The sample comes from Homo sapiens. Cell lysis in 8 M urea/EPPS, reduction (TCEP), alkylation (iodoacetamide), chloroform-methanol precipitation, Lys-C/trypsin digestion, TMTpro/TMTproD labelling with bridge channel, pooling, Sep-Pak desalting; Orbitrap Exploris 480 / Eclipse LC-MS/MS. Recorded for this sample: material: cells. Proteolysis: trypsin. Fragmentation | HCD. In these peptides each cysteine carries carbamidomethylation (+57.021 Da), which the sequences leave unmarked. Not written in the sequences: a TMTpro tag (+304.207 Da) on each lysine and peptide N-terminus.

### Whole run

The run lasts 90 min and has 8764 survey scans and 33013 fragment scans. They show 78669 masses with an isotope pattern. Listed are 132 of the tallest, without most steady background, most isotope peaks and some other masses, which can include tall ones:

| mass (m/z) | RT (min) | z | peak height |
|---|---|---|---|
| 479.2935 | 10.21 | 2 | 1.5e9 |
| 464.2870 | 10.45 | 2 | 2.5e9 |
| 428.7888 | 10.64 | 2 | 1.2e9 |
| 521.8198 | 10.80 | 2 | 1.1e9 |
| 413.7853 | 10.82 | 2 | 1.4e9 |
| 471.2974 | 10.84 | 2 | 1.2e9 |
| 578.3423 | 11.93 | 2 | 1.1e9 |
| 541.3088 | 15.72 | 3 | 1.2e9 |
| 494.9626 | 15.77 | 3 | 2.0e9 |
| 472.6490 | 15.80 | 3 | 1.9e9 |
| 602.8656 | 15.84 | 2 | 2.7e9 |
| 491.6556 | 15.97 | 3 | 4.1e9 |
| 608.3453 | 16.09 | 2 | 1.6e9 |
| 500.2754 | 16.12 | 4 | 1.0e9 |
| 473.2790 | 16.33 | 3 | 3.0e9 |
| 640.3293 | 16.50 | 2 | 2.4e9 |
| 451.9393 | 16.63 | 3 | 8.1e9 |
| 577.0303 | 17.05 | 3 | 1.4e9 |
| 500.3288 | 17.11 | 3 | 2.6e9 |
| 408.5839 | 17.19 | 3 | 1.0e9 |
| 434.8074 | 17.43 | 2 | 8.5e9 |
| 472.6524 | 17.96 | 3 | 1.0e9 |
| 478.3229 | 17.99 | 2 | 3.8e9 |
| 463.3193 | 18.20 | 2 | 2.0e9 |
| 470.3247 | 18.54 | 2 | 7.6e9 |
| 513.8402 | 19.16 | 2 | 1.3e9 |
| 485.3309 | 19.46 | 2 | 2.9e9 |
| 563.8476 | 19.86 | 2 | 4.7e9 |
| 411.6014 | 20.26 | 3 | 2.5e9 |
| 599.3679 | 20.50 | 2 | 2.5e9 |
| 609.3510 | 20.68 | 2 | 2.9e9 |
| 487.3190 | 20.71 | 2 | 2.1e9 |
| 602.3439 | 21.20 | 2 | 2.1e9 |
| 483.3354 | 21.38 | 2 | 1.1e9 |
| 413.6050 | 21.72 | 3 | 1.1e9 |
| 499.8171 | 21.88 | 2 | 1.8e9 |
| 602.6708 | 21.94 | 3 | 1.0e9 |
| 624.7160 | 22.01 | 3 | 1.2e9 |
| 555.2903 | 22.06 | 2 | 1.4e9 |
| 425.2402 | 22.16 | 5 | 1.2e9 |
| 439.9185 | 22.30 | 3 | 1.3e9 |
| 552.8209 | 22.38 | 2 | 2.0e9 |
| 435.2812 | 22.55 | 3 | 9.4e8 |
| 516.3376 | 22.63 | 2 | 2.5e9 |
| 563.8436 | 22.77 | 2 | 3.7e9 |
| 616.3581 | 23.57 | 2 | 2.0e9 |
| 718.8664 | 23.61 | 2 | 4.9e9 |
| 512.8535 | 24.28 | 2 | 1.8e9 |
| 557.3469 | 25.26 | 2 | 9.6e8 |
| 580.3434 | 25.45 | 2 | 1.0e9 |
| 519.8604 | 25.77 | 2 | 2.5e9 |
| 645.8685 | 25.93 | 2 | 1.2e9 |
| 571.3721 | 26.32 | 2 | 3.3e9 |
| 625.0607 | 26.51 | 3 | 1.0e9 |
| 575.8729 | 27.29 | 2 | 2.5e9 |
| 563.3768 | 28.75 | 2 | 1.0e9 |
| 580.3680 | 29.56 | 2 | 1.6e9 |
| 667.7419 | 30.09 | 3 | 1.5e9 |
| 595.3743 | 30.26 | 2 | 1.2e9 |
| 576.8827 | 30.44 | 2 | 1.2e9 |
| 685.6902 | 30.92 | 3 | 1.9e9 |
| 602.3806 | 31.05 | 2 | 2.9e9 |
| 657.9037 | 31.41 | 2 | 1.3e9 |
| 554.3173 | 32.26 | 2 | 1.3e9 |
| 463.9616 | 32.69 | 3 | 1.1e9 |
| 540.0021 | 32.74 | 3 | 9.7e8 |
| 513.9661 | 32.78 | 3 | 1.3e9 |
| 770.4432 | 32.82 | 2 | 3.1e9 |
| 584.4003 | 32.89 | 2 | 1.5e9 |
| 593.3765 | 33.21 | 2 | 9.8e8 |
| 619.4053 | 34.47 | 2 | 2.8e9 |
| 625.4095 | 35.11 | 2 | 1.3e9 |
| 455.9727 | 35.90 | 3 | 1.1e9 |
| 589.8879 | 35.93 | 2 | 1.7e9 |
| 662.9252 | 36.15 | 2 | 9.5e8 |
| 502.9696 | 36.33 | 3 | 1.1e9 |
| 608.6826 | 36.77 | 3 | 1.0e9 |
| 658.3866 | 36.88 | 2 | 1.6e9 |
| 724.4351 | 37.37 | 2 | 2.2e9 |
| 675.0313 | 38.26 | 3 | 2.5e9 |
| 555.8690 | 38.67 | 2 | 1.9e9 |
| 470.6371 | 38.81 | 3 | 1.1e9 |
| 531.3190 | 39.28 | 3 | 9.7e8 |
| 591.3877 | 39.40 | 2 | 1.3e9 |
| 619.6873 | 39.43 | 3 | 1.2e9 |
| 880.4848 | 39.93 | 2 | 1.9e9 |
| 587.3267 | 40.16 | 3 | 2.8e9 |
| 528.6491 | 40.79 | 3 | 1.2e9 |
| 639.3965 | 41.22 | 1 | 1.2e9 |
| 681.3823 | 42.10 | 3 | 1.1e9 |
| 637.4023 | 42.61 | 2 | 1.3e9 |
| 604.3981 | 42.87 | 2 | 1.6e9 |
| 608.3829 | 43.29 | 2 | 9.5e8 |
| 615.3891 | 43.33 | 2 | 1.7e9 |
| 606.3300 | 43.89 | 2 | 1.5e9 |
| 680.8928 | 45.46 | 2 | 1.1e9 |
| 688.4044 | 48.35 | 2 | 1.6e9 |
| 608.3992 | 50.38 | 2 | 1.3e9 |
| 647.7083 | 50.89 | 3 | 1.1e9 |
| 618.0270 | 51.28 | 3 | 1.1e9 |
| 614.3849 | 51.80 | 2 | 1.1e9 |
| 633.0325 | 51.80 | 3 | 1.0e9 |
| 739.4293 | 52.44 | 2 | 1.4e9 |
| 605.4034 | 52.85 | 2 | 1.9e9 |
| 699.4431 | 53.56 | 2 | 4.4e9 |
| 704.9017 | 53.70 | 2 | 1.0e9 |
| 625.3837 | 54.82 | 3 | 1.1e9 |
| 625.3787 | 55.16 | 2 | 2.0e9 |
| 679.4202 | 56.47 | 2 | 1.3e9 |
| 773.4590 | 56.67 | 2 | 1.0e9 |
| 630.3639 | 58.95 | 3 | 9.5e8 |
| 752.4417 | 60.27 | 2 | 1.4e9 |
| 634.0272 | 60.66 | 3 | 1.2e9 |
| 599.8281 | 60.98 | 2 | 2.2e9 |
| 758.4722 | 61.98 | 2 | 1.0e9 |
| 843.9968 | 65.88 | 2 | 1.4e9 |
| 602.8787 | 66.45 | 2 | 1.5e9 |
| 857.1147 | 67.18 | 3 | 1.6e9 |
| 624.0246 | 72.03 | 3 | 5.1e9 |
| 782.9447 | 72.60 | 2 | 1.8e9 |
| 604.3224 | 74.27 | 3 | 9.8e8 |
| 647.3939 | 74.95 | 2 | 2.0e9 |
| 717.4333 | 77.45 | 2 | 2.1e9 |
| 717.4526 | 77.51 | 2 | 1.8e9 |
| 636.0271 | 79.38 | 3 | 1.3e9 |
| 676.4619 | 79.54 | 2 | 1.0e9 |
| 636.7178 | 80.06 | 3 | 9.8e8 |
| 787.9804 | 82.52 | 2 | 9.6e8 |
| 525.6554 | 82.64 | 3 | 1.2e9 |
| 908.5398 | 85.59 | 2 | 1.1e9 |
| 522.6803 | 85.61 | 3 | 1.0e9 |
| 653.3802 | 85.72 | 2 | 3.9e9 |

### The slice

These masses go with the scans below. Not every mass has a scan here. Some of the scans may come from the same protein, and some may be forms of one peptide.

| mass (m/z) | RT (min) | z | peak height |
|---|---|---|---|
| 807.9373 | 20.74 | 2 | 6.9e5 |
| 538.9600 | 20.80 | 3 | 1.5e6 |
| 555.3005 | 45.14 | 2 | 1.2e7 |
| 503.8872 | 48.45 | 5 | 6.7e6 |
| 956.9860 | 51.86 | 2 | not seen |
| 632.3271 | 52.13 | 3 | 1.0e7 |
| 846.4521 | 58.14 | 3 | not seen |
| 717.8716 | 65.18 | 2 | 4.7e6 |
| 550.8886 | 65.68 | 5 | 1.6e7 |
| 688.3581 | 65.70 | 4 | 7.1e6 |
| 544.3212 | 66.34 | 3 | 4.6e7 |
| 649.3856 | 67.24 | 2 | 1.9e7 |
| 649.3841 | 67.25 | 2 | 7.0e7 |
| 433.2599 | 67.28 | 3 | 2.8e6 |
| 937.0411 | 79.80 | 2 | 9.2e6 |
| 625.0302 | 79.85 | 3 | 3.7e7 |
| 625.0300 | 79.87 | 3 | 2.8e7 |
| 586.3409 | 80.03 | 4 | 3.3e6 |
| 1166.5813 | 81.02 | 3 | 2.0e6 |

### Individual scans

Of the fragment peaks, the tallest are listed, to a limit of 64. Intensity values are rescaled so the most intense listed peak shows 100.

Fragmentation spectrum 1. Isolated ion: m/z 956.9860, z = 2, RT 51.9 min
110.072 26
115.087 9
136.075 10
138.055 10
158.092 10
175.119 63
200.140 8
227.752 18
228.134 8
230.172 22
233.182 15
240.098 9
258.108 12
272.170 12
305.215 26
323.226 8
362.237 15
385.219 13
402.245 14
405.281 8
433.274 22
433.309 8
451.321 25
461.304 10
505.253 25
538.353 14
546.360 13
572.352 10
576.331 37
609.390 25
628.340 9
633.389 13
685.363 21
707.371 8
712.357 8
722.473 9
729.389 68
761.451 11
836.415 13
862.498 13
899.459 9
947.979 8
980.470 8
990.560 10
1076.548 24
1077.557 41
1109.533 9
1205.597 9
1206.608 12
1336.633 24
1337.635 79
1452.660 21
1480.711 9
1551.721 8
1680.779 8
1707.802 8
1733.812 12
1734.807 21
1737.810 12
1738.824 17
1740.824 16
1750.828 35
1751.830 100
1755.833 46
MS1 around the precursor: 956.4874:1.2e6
Suggested sequence: GVDMEGSQMTGINLR isolated at M+1
Match confidence: 90%
Assigned peaks:
y12 M+1 1337.635
y1 175.119
y10 M+1 1077.557
b3 576.331
tag ion 305.215
y10 1076.548
y12 1336.633
b1 362.237
y3 402.245
y3-NH3 385.219
b5 836.415
y11 M+1 1206.608
y1-NH3 158.092
b2 461.304
y5 572.352
y11 1205.597
a2 433.309
b4 707.371
b7 980.470

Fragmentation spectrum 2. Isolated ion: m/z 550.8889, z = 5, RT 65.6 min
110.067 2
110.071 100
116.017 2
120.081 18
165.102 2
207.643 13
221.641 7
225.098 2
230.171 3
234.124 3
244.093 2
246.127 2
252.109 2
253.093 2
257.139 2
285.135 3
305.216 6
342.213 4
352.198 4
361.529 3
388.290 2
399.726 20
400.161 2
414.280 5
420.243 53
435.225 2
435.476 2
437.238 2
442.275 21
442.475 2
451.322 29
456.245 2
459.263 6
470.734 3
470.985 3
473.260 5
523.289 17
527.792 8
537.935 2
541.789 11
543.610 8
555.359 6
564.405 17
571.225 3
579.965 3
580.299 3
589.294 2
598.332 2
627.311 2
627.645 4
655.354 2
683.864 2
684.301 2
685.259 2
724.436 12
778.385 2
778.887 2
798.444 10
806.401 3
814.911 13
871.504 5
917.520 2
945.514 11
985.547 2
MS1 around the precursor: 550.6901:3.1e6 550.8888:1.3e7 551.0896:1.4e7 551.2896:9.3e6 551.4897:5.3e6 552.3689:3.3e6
Suggested sequence: HLQDFHLNGFDHNFCLK
Match confidence: 99%
Protein: Galactose mutarotase (GALM, Q96C23)
Assigned peaks:
imm(H) 110.071
y1 451.322
b1 442.275
b4++ 399.726
imm(F) 120.081
y2 564.405
b11++ 814.911
y3 724.436
b6++ 541.789
b5 945.514
b4 798.444
b11+++ 543.610
b1++ 221.641
tag ion 305.216
b2 555.359
a1 414.280
b5++ 473.260
y4 871.504
b3++ 342.213
b13+++ M+1 627.645
int. FH 285.135
b11-NH3++ 806.401
b6+++ 361.529
b13+++ 627.311
a5 917.520
b12+++ 589.294
b7++ 598.332
y5 985.547
b9+++ 456.245
b9++ 683.864
b8++ 655.354
b8+++ 437.238
int. HN 252.109
int. DH-CO 225.098
int. FH-CO 257.139
int. QD 244.093
int. DFH 400.161
int. DH 253.093
y10++ M+1 778.887
y10++ 778.385

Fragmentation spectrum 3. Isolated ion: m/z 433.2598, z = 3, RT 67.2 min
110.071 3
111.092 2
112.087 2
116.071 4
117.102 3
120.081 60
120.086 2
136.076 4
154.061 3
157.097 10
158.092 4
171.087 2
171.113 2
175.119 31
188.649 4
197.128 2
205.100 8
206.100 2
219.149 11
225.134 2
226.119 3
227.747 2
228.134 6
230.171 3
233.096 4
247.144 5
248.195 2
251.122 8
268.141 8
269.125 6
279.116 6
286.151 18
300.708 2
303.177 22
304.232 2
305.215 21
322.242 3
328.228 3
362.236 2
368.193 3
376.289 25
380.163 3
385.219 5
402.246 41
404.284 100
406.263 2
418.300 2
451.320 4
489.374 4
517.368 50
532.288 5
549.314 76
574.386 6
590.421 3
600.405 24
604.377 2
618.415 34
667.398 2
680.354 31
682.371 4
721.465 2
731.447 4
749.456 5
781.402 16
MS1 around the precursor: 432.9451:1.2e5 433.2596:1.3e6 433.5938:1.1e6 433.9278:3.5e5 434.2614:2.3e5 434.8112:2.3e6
Suggested sequence: VITMFVQR
Match confidence: 99%
Protein: X-ray repair cross-complementing protein 5 (XRCC5, P13010)
Assigned peaks:
b1 404.284
y4 549.314
imm(F) 120.081
b2 517.368
y3 402.246
b3 618.415
y5 680.354
y1 175.119
a1 376.289
b3-H2O 600.405
y2 303.177
tag ion 305.215
y2-NH3 286.151
y6 781.402
int. FV-CO 219.149
int. TM-CO 205.100
int. MF-CO 251.122
int. VQ 228.134
int. MF 279.116
int. FV 247.144
y3-NH3 385.219
b4 749.456
y4-NH3 532.288
y1-NH3 158.092
a2 489.374
b4-H2O 731.447
int. TM 233.096
a3 590.421
int. TMF 380.163
imm(R-NH3) 112.087
a4 721.465

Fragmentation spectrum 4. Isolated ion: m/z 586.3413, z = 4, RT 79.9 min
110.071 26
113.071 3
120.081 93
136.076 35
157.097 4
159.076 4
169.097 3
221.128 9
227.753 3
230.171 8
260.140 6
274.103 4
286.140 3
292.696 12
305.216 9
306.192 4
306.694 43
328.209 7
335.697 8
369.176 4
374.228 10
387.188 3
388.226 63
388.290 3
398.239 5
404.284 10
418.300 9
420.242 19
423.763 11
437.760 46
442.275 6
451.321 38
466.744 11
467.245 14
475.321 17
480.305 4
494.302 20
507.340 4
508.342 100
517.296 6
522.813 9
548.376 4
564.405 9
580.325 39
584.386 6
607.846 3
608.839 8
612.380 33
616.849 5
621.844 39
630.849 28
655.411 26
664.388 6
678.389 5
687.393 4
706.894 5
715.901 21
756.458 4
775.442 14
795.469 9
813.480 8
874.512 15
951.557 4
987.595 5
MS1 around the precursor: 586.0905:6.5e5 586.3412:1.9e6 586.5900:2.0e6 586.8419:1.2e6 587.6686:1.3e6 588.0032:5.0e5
Suggested sequence: IGHYVLGDTLGVGTFGK
Match confidence: 99%
Protein: 5'-AMP-activated protein kinase catalytic subunit alpha-2 (PRKAA2, P54646)
Assigned peaks:
y2 508.342
imm(F) 120.081
b4++ 388.226
b5++ 437.760
b3++ 306.694
b9-H2O++ 621.844
b8++ 580.325
y1 451.321
imm(Y) 136.076
b3 612.380
b9++ 630.849
y3 655.411
imm(H) 110.071
b11++ 715.901
b6++ 494.302
b2 475.321
b5 874.512
b4 775.442
b7++ 522.813
y5-H2O 795.469
b1 418.300
tag ion 305.216
y5 813.480
y3++ 328.209
a3 584.386
b6 987.595
y5-H2O++ 398.239
b11-H2O++ 706.894
int. GV 157.097
y7-H2O 951.557
y4 756.458
b10++ 687.393
int. GT 159.076
int. GDT 274.103
int. LGDT 387.188
int. LGD 286.140

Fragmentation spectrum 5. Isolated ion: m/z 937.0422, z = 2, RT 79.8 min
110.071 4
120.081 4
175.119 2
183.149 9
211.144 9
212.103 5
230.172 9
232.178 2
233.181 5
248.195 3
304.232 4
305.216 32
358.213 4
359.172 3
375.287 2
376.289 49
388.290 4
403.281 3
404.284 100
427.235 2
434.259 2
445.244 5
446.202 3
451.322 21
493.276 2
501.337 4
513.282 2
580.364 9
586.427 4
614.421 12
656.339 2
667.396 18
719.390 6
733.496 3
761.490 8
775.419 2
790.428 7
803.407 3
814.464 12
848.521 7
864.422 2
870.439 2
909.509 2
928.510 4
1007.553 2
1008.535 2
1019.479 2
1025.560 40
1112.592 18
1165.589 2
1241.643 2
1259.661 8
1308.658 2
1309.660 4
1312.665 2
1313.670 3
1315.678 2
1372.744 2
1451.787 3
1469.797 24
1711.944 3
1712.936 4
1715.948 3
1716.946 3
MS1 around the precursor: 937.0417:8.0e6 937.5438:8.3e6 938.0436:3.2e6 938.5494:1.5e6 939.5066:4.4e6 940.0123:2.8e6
Suggested sequence: VPLFSPNFSEK
Match confidence: 99%
Protein: Zinc phosphodiesterase ELAC protein 2 (ELAC2, Q9BQ52)
Assigned peaks:
b1 404.284
a1 376.289
y6 1025.560
tag ion 305.216
y10 1469.797
y1 451.322
y3 667.396
y7 1112.592
b3 614.421
y4 814.464
y2 580.364
int. PL-CO 183.149
int. PL 211.144
b4 761.490
y8 1259.661
b5 848.521
int. PN 212.103
int. PLFS 445.244
a3 586.427
int. PLF 358.213
y5 928.510
b2 501.337
imm(F) 120.081
a4 733.496
y10-H2O 1451.787
int. PNF 359.172
int. FSPN 446.202
int. PLFSPN 656.339
y6-NH3 1008.535
y6-H2O 1007.553
y6++ 513.282
y9 1372.744
y8-H2O 1241.643

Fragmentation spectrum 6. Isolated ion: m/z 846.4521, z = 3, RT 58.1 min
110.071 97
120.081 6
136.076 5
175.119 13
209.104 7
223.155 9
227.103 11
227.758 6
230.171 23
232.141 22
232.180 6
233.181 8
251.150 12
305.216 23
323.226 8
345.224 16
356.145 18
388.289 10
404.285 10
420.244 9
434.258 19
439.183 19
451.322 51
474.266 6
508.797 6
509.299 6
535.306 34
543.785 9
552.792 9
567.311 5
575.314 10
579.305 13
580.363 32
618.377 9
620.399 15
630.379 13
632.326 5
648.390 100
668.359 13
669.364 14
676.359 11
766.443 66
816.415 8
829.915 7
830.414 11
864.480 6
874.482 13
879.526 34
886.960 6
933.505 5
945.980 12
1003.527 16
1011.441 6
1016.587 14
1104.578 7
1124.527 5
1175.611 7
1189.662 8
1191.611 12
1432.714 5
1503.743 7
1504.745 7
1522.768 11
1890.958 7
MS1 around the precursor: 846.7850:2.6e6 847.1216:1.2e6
Suggested sequence: ETIPEETASSTAHLWEK
Match confidence: 99%
Protein: Intermembrane lipid transfer protein VPS13A (VPS13A, Q96RL7)
Assigned peaks:
b3 648.390
imm(H) 110.071
y3 766.443
y1 451.322
y4 879.526
b2 535.306
y2 580.363
tag ion 305.216
b1 434.258
int. PEE 356.145
b6 1003.527
a3 620.399
y5 1016.587
b5 874.482
b3-H2O 630.379
int. HL 251.150
b13++ M+1 830.414
int. PE 227.103
int. HL-CO 223.155
b12-H2O M+1 1504.745
b12-H2O 1503.743
b13++ 829.915
b8 1175.611
int. AH 209.104
b7 1104.578
y5++ M+1 509.299
y5++ 508.797
b11-H2O 1432.714

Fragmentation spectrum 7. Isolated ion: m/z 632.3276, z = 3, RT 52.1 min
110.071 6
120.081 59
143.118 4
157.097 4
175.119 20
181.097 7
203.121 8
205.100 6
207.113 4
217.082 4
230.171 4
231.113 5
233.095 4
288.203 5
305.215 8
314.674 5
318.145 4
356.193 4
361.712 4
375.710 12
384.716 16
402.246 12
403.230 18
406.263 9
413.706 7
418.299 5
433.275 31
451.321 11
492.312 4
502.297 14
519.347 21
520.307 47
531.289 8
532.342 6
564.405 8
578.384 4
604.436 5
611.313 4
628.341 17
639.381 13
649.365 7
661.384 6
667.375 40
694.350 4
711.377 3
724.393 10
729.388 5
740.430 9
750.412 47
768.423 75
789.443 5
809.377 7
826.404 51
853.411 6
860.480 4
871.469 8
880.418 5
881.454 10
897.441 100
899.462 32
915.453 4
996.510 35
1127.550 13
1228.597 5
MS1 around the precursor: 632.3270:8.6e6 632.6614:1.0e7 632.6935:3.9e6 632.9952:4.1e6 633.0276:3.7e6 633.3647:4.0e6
Suggested sequence: unidentified

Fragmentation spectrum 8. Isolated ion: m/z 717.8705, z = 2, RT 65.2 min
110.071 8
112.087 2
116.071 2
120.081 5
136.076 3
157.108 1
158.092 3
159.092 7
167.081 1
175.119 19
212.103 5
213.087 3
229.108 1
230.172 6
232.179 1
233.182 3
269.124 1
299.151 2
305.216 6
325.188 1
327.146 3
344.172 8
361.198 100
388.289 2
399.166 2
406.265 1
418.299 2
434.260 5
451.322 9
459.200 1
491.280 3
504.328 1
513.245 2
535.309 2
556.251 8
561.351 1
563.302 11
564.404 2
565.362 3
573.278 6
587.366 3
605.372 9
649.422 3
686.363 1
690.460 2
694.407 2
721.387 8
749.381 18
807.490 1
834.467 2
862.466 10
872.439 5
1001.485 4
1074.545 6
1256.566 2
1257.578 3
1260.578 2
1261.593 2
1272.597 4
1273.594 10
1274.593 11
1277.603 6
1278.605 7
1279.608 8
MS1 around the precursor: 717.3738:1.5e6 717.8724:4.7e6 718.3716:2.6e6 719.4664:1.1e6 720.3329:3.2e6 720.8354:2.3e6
Suggested sequence: EEWIPDWR
Match confidence: 99%
Protein: DNA-directed RNA polymerase III subunit RPC7 (POLR3G, O15318)
Assigned peaks:
y2 361.198
y1 175.119
b3 749.381
b2 563.302
b4 862.466
y2-NH3 344.172
a3 721.387
y4-NH3 556.251
imm(W) 159.092
b6 1074.545
tag ion 305.216
y4 573.278
b1 434.260
y6 872.439
y7 1001.485
y1-NH3 158.092
int. PD 213.087
a4 834.467
imm(R-NH3) 112.087
a2 535.309
int. PDW 399.166
y1-H2O 157.108
y5 686.363
y3-NH3 459.200
a1 406.265

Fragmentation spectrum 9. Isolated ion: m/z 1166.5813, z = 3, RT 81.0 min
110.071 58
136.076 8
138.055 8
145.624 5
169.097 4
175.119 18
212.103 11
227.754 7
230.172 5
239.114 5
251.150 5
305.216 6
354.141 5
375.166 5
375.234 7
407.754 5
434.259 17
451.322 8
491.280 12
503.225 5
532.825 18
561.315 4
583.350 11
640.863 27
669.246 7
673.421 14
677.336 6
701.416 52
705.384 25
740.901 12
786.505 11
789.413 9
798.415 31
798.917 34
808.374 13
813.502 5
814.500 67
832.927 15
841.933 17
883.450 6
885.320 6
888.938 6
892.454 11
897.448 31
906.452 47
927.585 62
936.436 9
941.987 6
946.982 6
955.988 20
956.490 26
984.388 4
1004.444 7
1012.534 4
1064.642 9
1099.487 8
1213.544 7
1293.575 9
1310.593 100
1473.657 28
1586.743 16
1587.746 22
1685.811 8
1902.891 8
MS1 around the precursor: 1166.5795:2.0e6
Suggested sequence: EGPIIIHTDEADSEVLYPNYQSCWSLR isolated at M+1
Match confidence: 99%
Protein: Lysophosphatidic acid phosphatase type 6 (ACP6, Q9NPH0)
Assigned peaks:
y10 1310.593
b5 814.500
b6 927.585
imm(H) 110.071
b4 701.416
b14++ 906.452
b12++ M+1 798.917
b12++ 798.415
b14-H2O++ 897.448
y11 1473.657
b9++ 640.863
b15++ M+1 956.490
b10++ 705.384
y12 M+1 1587.746
b15++ 955.988
y1 175.119
b7++ 532.825
b13++ 841.933
b1 434.259
y12 1586.743
b13-H2O++ 832.927
a4 673.421
y6 808.374
b11++ 740.901
b2 491.280
a5 786.505
int. PN 212.103
b8++ 583.350
b7 1064.642
y10-NH3 1293.575
y7 936.436
b12-H2O++ 789.413
imm(Y) 136.076
y13 1685.811
y9 1213.544
y3 375.234
tag ion 305.216
b15-H2O++ 946.982
int. HT 239.114
int. YPN 375.166
int. HTD 354.141
int. PNYQ 503.225
int. IH 251.150
b16++ 1012.534
y4 561.315

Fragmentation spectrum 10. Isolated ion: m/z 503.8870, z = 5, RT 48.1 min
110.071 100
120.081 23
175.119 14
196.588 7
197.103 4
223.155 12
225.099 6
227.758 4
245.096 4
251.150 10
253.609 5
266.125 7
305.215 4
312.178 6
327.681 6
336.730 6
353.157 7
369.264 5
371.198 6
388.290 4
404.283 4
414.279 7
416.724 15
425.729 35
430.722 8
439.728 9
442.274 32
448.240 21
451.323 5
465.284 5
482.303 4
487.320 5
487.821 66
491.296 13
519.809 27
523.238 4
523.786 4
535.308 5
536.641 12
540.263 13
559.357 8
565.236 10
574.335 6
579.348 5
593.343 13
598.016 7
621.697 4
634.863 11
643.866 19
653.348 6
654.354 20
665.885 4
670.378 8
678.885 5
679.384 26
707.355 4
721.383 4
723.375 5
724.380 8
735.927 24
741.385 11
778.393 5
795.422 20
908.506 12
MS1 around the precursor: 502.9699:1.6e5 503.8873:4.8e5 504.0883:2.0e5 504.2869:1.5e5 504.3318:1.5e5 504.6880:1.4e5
Suggested sequence: KEDGFTALHLAALNNHR
Match confidence: 99%
Protein: E3 ubiquitin-protein ligase MIB2 (MIB2, Q96AX9)
Assigned peaks:
imm(H) 110.071
b4++ 519.809
b7++ 679.384
b8++ 735.927
imm(F) 120.081
y7 795.422
b6++ 643.866
y1 175.119
y4 540.263
b3++ 491.296
b5++ 593.343
y8 908.506
int. LH-CO 223.155
b9+++ 536.641
b6-H2O++ 634.863
int. LH 251.150
y6 724.380
b7-H2O++ 670.378
b11+++ 598.016
y2 312.178
b10+++ 574.335
y5 653.348
y7-NH3 778.393
b1++ 369.264
tag ion 305.215
y4-NH3 523.238
b12+++ 621.697
y6-NH3 707.355

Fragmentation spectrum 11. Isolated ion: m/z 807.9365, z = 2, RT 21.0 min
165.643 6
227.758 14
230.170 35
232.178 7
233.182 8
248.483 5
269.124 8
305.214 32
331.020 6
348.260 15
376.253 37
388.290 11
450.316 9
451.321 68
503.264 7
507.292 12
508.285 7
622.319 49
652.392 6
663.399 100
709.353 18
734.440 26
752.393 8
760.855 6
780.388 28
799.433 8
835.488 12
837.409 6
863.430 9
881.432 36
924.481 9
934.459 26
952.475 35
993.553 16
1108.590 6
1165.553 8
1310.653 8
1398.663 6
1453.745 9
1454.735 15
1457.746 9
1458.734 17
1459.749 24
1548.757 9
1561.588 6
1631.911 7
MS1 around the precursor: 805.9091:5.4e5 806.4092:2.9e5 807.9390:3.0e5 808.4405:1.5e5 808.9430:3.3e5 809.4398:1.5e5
Suggested sequence: AMDSATAPDK
Match confidence: 99%
Protein: Lysophosphatidic acid phosphatase type 6 (ACP6, Q9NPH0)
Assigned peaks:
y3 663.399
y1 451.321
b3 622.319
b1 376.253
b6 881.432
b7 952.475
tag ion 305.214
b5 780.388
y4 734.440
b7-H2O 934.459
b4 709.353
y7 993.553
a1 348.260
b2 507.292
y5 835.488
b6-H2O 863.430
a7 924.481
p-NH3++ 799.433
a5 752.393
y8 1108.590

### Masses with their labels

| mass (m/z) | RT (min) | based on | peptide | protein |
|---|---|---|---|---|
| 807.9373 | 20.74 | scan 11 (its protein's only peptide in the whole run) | AMDSATAPDK | ACP6 (rests on one peptide) |
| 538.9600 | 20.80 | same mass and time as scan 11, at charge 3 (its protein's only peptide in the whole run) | AMDSATAPDK | ACP6 (rests on one peptide) |
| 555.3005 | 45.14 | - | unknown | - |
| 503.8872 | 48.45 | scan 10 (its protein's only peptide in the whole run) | KEDGFTALHLAALNNHR | MIB2 (rests on one peptide) |
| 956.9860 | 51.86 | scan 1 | GVDMEGSQMTGINLR isolated at M+1 | - |
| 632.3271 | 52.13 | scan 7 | unknown | - |
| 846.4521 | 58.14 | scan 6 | ETIPEETASSTAHLWEK | VPS13A |
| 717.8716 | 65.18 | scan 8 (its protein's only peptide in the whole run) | EEWIPDWR | POLR3G (rests on one peptide) |
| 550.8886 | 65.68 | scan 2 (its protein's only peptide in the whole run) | HLQDFHLNGFDHNFCLK | GALM (rests on one peptide) |
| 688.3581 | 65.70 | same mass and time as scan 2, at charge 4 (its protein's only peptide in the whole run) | HLQDFHLNGFDHNFCLK | GALM (rests on one peptide) |
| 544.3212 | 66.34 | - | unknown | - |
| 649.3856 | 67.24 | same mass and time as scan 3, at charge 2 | VITMFVQR | XRCC5 |
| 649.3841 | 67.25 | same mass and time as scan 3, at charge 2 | VITMFVQR | XRCC5 |
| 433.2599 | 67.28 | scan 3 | VITMFVQR | XRCC5 |
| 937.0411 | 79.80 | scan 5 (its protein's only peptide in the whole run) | VPLFSPNFSEK | ELAC2 (rests on one peptide) |
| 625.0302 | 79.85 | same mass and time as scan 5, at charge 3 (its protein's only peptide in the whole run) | VPLFSPNFSEK | ELAC2 (rests on one peptide) |
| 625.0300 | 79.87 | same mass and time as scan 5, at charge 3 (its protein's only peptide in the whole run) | VPLFSPNFSEK | ELAC2 (rests on one peptide) |
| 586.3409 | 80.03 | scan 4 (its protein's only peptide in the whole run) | IGHYVLGDTLGVGTFGK | PRKAA2 (rests on one peptide) |
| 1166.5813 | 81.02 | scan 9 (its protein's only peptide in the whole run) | EGPIIIHTDEADSEVLYPNYQSCWSLR isolated at M+1 | ACP6 (rests on one peptide) |

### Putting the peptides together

- Scans 9 and 11: 2 peptides of Lysophosphatidic acid phosphatase type 6 (ACP6, Q9NPH0). These scans cover residues 186-212 and 315-324 of its 428 residues.